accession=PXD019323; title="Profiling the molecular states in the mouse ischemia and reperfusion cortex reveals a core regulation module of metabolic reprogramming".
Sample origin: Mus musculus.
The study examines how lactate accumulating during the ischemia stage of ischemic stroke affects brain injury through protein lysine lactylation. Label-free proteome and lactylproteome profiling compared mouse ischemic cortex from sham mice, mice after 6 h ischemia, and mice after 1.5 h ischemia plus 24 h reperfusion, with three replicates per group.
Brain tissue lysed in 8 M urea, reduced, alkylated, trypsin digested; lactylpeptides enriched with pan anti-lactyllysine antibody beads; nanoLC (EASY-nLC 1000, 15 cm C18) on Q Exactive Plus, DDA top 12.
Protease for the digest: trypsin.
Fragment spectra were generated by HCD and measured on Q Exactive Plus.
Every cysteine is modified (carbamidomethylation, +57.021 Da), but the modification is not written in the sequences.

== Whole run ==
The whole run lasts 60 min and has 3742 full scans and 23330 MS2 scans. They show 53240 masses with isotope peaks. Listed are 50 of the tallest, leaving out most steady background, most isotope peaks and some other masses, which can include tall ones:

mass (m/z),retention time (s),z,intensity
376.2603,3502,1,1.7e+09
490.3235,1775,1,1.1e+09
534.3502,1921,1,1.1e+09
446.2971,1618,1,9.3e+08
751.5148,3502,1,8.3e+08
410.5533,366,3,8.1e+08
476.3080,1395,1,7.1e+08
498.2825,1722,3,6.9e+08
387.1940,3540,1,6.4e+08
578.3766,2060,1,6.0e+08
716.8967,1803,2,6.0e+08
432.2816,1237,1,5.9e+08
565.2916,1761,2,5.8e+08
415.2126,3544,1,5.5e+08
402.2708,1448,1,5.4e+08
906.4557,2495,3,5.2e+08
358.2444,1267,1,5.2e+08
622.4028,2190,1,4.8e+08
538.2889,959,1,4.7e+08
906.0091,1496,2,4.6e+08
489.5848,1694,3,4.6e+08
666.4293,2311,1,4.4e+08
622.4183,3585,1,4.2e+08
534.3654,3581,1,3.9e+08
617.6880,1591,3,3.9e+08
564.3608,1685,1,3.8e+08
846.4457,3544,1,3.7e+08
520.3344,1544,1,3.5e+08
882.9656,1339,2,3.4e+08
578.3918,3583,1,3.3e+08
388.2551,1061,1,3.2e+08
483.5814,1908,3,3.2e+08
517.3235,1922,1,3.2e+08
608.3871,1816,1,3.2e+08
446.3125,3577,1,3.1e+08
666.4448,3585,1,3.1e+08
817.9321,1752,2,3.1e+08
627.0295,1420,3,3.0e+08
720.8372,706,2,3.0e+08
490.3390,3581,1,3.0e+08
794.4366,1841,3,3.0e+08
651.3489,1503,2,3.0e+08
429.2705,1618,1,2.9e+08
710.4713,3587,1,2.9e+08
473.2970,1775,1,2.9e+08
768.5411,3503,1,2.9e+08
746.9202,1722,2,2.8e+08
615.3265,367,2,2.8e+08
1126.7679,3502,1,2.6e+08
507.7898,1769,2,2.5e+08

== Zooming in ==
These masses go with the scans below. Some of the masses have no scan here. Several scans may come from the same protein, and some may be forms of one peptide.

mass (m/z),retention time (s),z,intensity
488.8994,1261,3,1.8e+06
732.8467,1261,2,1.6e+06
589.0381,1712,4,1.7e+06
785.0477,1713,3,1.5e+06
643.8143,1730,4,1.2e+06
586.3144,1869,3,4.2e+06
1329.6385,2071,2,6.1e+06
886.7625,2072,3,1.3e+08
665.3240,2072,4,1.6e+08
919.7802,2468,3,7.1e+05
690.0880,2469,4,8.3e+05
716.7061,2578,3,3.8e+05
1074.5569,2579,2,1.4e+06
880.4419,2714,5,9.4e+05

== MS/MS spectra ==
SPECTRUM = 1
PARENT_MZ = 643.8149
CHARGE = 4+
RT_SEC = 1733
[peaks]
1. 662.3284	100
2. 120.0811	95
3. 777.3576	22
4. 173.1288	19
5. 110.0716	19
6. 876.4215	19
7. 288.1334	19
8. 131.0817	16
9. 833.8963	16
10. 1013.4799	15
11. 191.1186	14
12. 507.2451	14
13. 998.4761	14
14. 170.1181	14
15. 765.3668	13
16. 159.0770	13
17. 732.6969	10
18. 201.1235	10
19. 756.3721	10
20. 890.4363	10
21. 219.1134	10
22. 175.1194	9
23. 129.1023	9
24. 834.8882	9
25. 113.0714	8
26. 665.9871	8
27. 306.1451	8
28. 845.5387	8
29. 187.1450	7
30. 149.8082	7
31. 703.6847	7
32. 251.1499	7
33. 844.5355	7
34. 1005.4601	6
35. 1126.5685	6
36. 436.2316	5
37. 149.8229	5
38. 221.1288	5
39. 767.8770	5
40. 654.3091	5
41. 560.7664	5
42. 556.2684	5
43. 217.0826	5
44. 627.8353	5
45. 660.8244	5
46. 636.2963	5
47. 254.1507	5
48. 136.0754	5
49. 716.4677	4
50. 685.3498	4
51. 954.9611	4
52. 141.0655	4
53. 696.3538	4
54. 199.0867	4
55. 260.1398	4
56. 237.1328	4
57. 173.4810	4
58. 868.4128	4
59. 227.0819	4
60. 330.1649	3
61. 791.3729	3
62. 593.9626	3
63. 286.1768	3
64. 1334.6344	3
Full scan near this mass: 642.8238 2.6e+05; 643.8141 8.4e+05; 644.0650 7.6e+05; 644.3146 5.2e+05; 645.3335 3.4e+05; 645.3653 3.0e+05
Top hit: GTFASLSELHCDKLHVDPENFR
Conf.: 99%
Other contenders: nothing close
Peak annotations:
immonium H 110.07
immonium F 120.08
a2 131.08
b2-H2O 141.07
b2 159.08
int(SL-CO) 173.13
y1 175.12
int(FA-CO) 191.12
int(SL) 201.12
int(SE) 217.08
int(FA) 219.11
int(LH) 251.15
b3-H2O 288.13
b3 306.15
int(LSE) 330.16
y3 436.23
y8 2+ 507.25
y13 3+ 556.27
y14 3+ 593.96
y10 2+ 627.84
y5 662.33
y16 3+ 665.99
y11 2+ 685.35
y17 3+ 703.68
y18 3+ 732.70
y19 3+ 756.37
y12 2+ 765.37
y6 777.36
y13 2+ 833.90
y7 876.42
y14 2+ 890.44
y15 2+ 954.96
y16 2+ 998.48
y8 1013.48
y9 1126.57

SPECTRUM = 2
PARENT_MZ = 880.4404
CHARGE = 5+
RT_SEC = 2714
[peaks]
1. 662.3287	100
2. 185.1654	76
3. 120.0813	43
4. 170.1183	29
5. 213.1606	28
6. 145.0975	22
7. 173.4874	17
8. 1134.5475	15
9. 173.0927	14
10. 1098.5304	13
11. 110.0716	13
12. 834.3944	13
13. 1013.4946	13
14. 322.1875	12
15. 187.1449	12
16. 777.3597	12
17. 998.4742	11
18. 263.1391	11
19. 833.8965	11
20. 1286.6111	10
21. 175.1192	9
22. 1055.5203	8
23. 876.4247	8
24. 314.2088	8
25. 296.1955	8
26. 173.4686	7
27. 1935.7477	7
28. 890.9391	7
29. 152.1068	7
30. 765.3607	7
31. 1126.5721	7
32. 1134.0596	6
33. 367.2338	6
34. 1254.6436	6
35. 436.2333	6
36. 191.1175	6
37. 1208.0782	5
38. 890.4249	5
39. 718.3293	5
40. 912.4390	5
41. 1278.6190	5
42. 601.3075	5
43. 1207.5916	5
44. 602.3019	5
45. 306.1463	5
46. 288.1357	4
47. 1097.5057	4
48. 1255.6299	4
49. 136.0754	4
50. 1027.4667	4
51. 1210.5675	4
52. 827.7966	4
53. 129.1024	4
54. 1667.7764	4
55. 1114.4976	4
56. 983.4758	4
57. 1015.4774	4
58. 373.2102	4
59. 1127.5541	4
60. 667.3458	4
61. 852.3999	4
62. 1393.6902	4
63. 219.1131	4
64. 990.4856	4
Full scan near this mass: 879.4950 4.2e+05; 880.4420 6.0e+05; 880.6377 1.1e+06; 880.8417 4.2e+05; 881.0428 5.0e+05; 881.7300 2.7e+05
Top hit: VITAFN[Deamidated]DGLNHLDSLK[hydroxyisobutyryl]GTFASLSELHCDKLHVDPENFR isolated at M+1
Conf.: 40%
Other contenders: VITAFNDGLN[Deamidated]HLDSLK[hydroxyisobutyryl]GTFASLSELHCDKLHVDPENFR isolated at M+1, 40%; VITAFNDGLNHLDSLK[hydroxyisobutyryl]GTFASLSELHCDKLHVDPENFR isolated at M+2, 10%
The extra dalton could be deamidation or an isotope peak.
Peak annotations for the leading candidate:
immonium H 110.07
immonium F 120.08
int(TA-CO) 145.10
int(TA) 173.09
y1 175.12
a2 185.17
int(AF-CO) 191.12
b2 213.16
int(AF) 219.11
int(GTF-H2O) 288.14
b3-H2O 296.20
int(GTF) 306.15
b3 314.21
y2 322.19
b4-H2O 367.23
int(K[hydroxyisobutyryl]GT) 373.21
y3 436.23
y5 662.33
y12 2+ 765.36
y6 777.36
y13 2+ 833.90
y13 2+ isotope 834.39
y7 876.42
y14 2+ 890.42
y16 2+ 998.47
y8 1013.49
y18 2+ 1098.53
y9 1126.57
y19 2+ 1134.06
y20 2+ 1207.59
y10 1254.64
y22 2+ 1286.61
y23 2+ 1393.69

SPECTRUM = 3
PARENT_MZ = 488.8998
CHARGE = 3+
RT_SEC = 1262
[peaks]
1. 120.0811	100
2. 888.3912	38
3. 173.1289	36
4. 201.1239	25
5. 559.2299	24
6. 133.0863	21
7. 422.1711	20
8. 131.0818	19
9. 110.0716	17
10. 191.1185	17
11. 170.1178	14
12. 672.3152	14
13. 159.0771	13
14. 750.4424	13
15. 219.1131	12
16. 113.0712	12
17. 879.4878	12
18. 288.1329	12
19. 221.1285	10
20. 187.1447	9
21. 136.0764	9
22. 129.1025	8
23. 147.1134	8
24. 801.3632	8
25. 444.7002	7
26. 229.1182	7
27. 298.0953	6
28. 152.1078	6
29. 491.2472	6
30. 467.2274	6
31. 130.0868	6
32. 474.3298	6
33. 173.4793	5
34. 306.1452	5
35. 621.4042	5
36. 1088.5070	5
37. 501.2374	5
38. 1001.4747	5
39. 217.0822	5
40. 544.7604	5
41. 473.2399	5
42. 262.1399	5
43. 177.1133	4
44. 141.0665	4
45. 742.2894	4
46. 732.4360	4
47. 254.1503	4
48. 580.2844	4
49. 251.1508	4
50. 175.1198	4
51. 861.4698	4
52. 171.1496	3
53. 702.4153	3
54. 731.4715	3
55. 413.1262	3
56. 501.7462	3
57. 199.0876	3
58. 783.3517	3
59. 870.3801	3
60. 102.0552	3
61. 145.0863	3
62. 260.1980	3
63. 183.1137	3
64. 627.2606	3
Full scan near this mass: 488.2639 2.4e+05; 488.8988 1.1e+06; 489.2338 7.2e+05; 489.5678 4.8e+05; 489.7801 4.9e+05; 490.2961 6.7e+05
Relative to scan 1, this peptide measures about 1107.55 Da lighter. The peaks in common include scan 1's b2 and b3. Shifted by that mass, divided by the ion's charge: scan 1's y16 2+ to 444.70 (y7 2+ here).
Top hit: GTFASLSELHCDK
Conf.: 99%
Other contenders: nothing close
Peak annotations:
immonium E 102.06
immonium H 110.07
immonium F 120.08
y1-H2O 129.10
y1-NH3 130.09
a2 131.08
b2-H2O 141.07
y1 147.11
b2 159.08
int(SL-CO) 173.13
int(SL-H2O) 183.11
int(FA-CO) 191.12
int(SL) 201.12
int(SE) 217.08
int(FA) 219.11
int(LH) 251.15
y2 262.14
b3-H2O 288.13
int(HC) 298.10
b3 306.15
int(HCD) 413.13
y3 422.17
y7 2+ 444.70
int(SELH) 467.23
y8 2+ 501.24
y9 2+ 544.76
y4 559.23
y5 672.32
y6-H2O 783.35
y6 801.36
y7-H2O 870.38
y7 888.39
y8 1001.47
y9 1088.51

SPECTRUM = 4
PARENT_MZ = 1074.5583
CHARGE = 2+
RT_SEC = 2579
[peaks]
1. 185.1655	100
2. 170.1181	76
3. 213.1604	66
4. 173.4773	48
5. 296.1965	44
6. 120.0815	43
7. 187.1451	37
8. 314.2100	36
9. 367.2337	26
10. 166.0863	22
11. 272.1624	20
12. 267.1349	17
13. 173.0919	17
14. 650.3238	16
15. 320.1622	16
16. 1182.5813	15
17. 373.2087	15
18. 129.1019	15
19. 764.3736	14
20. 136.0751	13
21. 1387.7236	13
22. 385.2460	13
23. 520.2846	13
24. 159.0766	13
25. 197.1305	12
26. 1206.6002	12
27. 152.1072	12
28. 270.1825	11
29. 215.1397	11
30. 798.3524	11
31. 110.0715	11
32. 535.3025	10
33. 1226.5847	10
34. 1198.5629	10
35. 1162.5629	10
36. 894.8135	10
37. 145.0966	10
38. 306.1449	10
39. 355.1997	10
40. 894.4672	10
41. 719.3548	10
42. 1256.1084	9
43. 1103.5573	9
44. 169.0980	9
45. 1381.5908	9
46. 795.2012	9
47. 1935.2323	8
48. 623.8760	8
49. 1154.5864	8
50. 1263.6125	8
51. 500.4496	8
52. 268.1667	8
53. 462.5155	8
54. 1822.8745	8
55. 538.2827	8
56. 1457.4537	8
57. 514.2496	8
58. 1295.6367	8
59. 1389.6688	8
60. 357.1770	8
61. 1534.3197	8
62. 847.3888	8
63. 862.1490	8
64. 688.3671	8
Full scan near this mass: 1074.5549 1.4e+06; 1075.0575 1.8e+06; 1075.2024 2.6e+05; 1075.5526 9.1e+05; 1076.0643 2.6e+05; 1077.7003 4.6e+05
Top hit: VITAFNDGLNHLDSLK[hydroxyisobutyryl]GTF
Conf.: 90%
Other contenders: nothing close
Peak annotations:
immonium H 110.07
immonium F 120.08
int(TA-CO) 145.10
int(GT) 159.08
y1 166.09
int(TA) 173.09
a2 185.17
int(IT-CO) 187.15
int(IT-H2O) 197.13
b2 213.16
int(IT) 215.14
y2 267.13
int(K[hydroxyisobutyryl]G) 272.16
b3-H2O 296.20
y3-H2O 306.14
b3 314.21
int(TAF) 320.16
int(K[hydroxyisobutyryl]GT-H2O) 355.20
b4-H2O 367.23
int(K[hydroxyisobutyryl]GT) 373.21
b4 385.25
y4-H2O 520.28
y4 538.28
b11 1182.58
y12 1387.72

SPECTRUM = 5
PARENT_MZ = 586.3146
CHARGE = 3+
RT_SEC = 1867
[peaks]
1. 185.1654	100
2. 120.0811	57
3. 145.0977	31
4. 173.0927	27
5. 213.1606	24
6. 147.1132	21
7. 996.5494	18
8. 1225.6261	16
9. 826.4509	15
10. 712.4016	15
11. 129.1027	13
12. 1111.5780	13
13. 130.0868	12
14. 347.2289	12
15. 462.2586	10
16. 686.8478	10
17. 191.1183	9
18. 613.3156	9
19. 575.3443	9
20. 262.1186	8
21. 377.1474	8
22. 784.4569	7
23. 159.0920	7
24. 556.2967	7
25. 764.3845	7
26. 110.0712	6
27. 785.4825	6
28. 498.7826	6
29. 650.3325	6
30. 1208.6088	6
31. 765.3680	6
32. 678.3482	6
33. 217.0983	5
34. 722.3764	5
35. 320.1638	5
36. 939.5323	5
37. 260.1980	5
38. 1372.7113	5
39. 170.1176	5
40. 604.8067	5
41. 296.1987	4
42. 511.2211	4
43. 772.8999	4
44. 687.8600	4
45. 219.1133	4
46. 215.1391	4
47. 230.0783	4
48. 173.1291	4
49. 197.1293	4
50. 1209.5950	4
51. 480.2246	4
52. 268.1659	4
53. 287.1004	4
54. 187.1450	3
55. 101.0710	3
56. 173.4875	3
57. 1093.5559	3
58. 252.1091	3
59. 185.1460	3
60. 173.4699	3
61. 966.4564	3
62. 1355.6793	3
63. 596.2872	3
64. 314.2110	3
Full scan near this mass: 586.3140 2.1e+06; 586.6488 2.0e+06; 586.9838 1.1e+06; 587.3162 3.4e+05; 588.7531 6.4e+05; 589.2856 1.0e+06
Relative to scan 4, the neutral mass is about 391.18 Da lighter. Recurring here: that scan's b2 and b3. Shifted by that mass: scan 4's y12 to 996.55 (y9 here).
Top hit: VITAFNDGLNHLDSLK
Conf.: 99%
Other contenders: nothing close
Peak annotations:
immonium H 110.07
immonium F 120.08
y1-H2O 129.10
y1-NH3 130.09
int(TA-CO) 145.10
y1 147.11
int(TA) 173.09
a2 185.17
int(IT-CO) 187.15
int(AF-CO) 191.12
int(IT-H2O) 197.13
b2 213.16
int(IT) 215.14
int(AF) 219.11
int(ND) 230.08
int(NH) 252.11
y2 260.20
int(FN) 262.12
int(NDG) 287.10
b3-H2O 296.20
b3 314.21
int(TAF) 320.16
y3 347.23
int(FND) 377.15
y4 462.26
int(NHLD) 480.22
y9 2+ 498.78
y10 2+ 556.30
y5 575.34
y11-NH3 2+ 604.81
y11 2+ 613.32
y12-NH3 2+ 678.35
y12 2+ 686.85
y6 712.40
y13 2+ 722.38
y14-NH3 2+ 764.38
y14 2+ 772.90
y7 826.45
y8 939.53
y9 996.55
y10-H2O 1093.56
y10 1111.58
y11-NH3 1208.61
y11 1225.63
y12-NH3 1355.68
y12 1372.71

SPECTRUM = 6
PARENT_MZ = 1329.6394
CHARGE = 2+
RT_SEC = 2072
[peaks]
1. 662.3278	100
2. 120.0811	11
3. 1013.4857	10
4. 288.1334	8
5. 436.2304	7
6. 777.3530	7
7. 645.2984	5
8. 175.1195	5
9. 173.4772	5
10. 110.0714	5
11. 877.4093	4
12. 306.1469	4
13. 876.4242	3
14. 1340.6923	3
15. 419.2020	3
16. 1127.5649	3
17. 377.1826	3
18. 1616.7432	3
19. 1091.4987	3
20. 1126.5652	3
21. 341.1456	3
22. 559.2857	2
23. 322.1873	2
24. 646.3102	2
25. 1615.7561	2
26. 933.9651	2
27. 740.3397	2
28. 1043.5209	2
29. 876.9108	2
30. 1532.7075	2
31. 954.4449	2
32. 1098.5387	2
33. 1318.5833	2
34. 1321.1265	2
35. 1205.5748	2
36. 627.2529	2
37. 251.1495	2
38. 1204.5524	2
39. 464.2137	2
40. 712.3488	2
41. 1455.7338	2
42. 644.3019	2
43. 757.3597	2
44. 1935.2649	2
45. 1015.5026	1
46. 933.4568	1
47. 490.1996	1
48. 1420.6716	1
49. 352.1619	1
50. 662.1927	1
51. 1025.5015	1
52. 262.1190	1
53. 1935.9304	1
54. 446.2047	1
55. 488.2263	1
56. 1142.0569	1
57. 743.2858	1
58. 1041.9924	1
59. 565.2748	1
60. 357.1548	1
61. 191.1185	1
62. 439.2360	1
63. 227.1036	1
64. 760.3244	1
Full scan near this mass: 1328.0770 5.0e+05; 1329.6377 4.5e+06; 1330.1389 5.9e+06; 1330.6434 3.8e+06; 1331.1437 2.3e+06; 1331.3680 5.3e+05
Relative to scan 1, the neutral mass is about 86.03 Da heavier. The peaks in common include that scan's b3, y1, y3, y5, y6, y7, y8 and y9. Moved by the same mass, divided by the ion's charge: that scan's y13 2+ to 876.91, y14 2+ to 933.46.
Top hit: GTFASLSELHCDK[hydroxyisobutyryl]LHVDPENFR
Conf.: 90%
Other contenders: nothing close
Peak annotations:
immonium H 110.07
immonium F 120.08
y1 175.12
int(PE) 227.10
int(LH) 251.15
int(NF) 262.12
b3-H2O 288.13
b3 306.15
y2 322.19
int(PEN) 341.15
int(HVD) 352.16
b4 377.18
y3-NH3 419.20
y3 436.23
b5-H2O 446.20
b5 464.21
int(CDK[hydroxyisobutyryl]) 490.20
b6-H2O 559.29
y4 565.27
int(HCDK[hydroxyisobutyryl]) 627.25
y5-NH3 645.30
y5 662.33
y6-NH3 760.32
y6 777.35
y7 876.42
y13 2+ 876.91
y14 2+ 933.46
y14 2+ isotope 933.97
y8 1013.49
b10-H2O 1025.50
b10 1043.52
y9 1126.57
y9 isotope 1127.56
b12 1318.58
precursor-NH3 2+ 1321.13
y10 1340.69
y11 1455.73
b13 1532.71
y12 1615.76

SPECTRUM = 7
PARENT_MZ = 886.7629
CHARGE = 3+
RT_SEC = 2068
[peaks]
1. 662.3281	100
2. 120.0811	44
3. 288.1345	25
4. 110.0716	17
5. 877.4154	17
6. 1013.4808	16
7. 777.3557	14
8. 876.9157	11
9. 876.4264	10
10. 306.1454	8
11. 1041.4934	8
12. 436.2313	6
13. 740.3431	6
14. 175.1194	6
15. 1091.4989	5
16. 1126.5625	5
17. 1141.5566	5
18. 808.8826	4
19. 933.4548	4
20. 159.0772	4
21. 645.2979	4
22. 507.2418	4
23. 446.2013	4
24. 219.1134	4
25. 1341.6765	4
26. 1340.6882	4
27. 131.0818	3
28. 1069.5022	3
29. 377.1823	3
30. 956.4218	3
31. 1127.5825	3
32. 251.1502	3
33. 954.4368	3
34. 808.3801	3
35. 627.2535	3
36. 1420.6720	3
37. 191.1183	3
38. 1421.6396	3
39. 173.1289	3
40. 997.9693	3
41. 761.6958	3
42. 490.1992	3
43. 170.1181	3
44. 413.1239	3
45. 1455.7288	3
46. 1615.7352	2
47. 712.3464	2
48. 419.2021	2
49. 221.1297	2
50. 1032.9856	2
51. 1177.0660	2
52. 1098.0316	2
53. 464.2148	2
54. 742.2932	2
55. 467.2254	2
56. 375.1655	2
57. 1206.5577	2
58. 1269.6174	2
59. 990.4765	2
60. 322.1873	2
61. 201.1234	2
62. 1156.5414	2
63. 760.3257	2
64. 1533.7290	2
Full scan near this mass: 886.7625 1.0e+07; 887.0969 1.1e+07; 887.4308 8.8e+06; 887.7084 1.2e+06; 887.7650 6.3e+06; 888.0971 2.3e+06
The same neutral mass as scan 6, in a different charge state and at about the same time. Recurring here: scan 6's y7, y8, y9, y10, y11, y12, y13 2+ and y14 2+.
Top hit: GTFASLSELHCDK[hydroxyisobutyryl]LHVDPENFR
Conf.: 90%
Other contenders: nothing close
Peak annotations:
immonium H 110.07
immonium F 120.08
a2 131.08
b2 159.08
int(SL-CO) 173.13
y1 175.12
int(FA-CO) 191.12
int(SL) 201.12
int(FA) 219.11
int(LH) 251.15
b3-H2O 288.13
b3 306.15
y2 322.19
b4 377.18
int(HCD) 413.12
y3-NH3 419.20
y3 436.23
b5-H2O 446.20
b5 464.21
int(SELH) 467.23
int(CDK[hydroxyisobutyryl]) 490.20
y8 2+ 507.24
int(HCDK[hydroxyisobutyryl]) 627.25
y5-NH3 645.30
y5 662.33
y6-NH3 760.33
y6 777.36
y12 2+ 808.38
y12 2+ isotope 808.88
y7 876.43
y13 2+ 876.92
y13 2+ isotope 877.42
y14 2+ 933.45
b17-NH3 2+ 990.48
y15 2+ 997.97
y8 1013.48
y16-NH3 2+ 1032.99
y16 2+ 1041.49
y17 2+ 1098.03
y9 1126.56
y18 2+ 1141.56
y19 2+ 1177.07
y10 1340.69
y11 1455.73
y12 1615.74

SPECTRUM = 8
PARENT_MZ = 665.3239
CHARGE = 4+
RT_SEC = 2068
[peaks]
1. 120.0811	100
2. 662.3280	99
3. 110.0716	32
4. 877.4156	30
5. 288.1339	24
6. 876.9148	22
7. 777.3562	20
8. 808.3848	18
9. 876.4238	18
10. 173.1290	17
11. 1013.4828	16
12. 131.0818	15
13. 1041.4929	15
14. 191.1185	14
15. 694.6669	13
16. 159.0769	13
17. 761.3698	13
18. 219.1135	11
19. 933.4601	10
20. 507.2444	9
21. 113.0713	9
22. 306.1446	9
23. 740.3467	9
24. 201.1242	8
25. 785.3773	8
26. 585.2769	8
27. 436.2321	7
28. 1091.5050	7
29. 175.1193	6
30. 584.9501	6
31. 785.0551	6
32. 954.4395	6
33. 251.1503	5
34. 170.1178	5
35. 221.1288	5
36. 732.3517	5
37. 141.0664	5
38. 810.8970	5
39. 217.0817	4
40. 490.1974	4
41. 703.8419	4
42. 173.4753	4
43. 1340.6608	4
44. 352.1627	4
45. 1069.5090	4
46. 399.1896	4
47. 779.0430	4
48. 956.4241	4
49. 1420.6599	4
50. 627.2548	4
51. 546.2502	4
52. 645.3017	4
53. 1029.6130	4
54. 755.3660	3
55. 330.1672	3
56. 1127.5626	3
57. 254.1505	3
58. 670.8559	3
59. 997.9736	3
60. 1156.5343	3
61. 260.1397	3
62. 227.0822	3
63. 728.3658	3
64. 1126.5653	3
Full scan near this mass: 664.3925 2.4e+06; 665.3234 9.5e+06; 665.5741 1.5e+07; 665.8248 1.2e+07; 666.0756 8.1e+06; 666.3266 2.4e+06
Same neutral mass as scan 7, in a different charge state and at about the same time. The peaks in common include that scan's y8, y8 2+, y9, y12 2+, y13 2+, y14 2+, y15 2+ and y16 2+.
Top hit: GTFASLSELHCDK[hydroxyisobutyryl]LHVDPENFR
Conf.: 90%
Other contenders: nothing close
Peak annotations:
immonium H 110.07
immonium F 120.08
a2 131.08
b2-H2O 141.07
b2 159.08
int(SL-CO) 173.13
y1 175.12
int(FA-CO) 191.12
int(SL) 201.12
int(SE) 217.08
int(FA) 219.11
int(LH) 251.15
b3-H2O 288.13
b3 306.14
int(DK[hydroxyisobutyryl]) 330.17
int(HVD) 352.16
y3 436.23
int(CDK[hydroxyisobutyryl]) 490.20
y8 2+ 507.24
y13 3+ 584.95
int(HCDK[hydroxyisobutyryl]) 627.25
y5-NH3 645.30
y5 662.33
y10 2+ 670.86
y16 3+ 694.67
y11 2+ 728.37
y17 3+ 732.35
y18 3+ 761.37
y6 777.36
y19 3+ 785.06
y12 2+ 808.38
y7 876.42
y13 2+ 876.91
y13 2+ isotope 877.42
y14 2+ 933.46
y15 2+ 997.97
y8 1013.48
y16 2+ 1041.49
y9 1126.57
y9 isotope 1127.56

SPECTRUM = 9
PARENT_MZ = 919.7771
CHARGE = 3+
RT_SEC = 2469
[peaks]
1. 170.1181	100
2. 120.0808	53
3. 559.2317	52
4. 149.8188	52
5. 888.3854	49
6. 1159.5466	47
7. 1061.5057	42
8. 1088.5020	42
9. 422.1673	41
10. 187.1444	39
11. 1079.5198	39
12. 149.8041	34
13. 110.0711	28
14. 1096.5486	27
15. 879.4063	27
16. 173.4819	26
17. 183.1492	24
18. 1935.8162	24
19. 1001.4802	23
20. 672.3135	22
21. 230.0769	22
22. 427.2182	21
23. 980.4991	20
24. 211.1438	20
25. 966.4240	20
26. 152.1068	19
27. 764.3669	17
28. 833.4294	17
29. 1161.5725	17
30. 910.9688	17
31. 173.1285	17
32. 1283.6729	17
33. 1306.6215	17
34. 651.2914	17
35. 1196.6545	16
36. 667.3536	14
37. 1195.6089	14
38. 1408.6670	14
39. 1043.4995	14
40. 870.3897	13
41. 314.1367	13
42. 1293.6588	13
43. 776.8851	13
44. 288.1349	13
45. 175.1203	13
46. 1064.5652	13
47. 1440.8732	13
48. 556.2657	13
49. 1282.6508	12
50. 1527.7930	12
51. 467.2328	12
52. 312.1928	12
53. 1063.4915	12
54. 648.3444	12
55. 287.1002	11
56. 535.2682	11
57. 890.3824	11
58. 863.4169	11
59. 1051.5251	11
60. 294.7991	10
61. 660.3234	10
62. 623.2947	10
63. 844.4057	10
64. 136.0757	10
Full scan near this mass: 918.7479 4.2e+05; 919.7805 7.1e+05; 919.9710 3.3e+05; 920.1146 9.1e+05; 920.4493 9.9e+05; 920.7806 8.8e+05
Against scan 3, this peptide measures about 1292.63 Da heavier. Shared peaks include scan 3's y3, y4, y5, y7, y8 and y9.
Top hit: NDGLNHLDSLK[hydroxyisobutyryl]GTFASLSELHCDK
Conf.: 90%
Other contenders: nothing close
Peak annotations:
immonium H 110.07
immonium F 120.08
b2 230.08
b3 287.10
y3 422.17
y4 559.23
a6 623.29
b6 651.29
y5 672.31
b7 764.37
y7-H2O 870.39
b8 879.41
y7 888.39
b9 966.42
y8 1001.48
b19 2+ 1043.50
a10 1051.53
b10-H2O 1061.51
b10 1079.52
y9 1088.50
y10 1159.55
b11 1293.66
y11 1306.62

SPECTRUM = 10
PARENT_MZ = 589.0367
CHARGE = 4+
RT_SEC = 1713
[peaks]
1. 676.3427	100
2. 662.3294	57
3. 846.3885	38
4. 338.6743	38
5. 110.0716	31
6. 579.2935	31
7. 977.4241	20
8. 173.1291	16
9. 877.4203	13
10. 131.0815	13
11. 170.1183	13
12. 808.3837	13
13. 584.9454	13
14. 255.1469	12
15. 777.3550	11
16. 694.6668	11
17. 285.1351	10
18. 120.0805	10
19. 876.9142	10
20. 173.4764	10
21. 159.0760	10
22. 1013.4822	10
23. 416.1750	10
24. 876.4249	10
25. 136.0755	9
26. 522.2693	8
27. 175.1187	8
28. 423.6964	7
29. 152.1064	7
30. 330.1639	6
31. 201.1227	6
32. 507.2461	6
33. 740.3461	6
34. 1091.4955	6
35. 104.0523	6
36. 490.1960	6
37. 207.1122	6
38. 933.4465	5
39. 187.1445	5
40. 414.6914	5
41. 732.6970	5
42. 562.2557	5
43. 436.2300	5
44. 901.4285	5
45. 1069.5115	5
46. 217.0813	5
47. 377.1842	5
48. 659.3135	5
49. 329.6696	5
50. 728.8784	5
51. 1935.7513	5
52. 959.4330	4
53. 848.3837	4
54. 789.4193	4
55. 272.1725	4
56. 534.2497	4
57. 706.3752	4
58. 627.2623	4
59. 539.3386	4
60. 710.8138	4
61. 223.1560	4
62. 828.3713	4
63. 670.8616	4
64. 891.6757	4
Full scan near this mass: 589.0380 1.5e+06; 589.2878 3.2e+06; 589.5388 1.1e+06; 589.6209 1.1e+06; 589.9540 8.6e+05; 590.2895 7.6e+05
Compared with scan 6, the neutral mass is about 305.15 Da lighter. Recurring here: scan 6's y1, y3, y5, y6, y7, y8, y13 2+ and y14 2+.
Top hit: ASLSELHCDK[hydroxyisobutyryl]LHVDPENFR
Conf.: 90%
Other contenders: nothing close
Peak annotations:
immonium H 110.07
immonium F 120.08
a2 131.08
b2 159.08
y1 175.12
y3 436.23
int(CDK[hydroxyisobutyryl]) 490.20
y8 2+ 507.25
y13 3+ 584.95
int(HCDK[hydroxyisobutyryl]) 627.26
y5 662.33
y10 2+ 670.86
y16 3+ 694.67
y6 777.36
y12 2+ 808.38
y7 876.42
y13 2+ 876.91
y13 2+ isotope 877.42
y14 2+ 933.45
y8 1013.48

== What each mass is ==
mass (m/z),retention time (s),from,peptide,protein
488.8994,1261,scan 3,GTFASLSELHCDK,Hbb-bs (or a close relative)
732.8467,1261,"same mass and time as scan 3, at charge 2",GTFASLSELHCDK,Hbb-bs (or a close relative)
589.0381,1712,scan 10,ASLSELHCDK[hydroxyisobutyryl]LHVDPENFR,Hbb-bs (or a close relative)
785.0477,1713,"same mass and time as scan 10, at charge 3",ASLSELHCDK[hydroxyisobutyryl]LHVDPENFR,Hbb-bs (or a close relative)
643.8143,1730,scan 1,GTFASLSELHCDKLHVDPENFR,Hbb-bs (or a close relative)
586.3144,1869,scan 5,VITAFNDGLNHLDSLK,Hbb-bs
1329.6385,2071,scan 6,GTFASLSELHCDK[hydroxyisobutyryl]LHVDPENFR,Hbb-bs (or a close relative)
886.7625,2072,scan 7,GTFASLSELHCDK[hydroxyisobutyryl]LHVDPENFR,Hbb-bs (or a close relative)
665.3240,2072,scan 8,GTFASLSELHCDK[hydroxyisobutyryl]LHVDPENFR,Hbb-bs (or a close relative)
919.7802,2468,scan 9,NDGLNHLDSLK[hydroxyisobutyryl]GTFASLSELHCDK,Hbb-bs
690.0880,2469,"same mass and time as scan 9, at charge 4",NDGLNHLDSLK[hydroxyisobutyryl]GTFASLSELHCDK,Hbb-bs
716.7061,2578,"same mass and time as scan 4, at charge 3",VITAFNDGLNHLDSLK[hydroxyisobutyryl]GTF,Hbb-bs
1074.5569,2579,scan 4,VITAFNDGLNHLDSLK[hydroxyisobutyryl]GTF,Hbb-bs
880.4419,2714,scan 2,VITAFN[Deamidated]DGLNHLDSLK[hydroxyisobutyryl]GTFASLSELHCDKLHVDPENFR isolated at M+1 (uncertain),Hbb-bs

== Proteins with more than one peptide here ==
- Scans 1, 2, 3, 4, 5, 6, 7, 8, 9 and 10: 7 peptides of Beta-globin (Hbb-bs, A8DUK4). These scans cover residues 68-105 of its 147 residues. 3 of the peptides could also come from a close relative.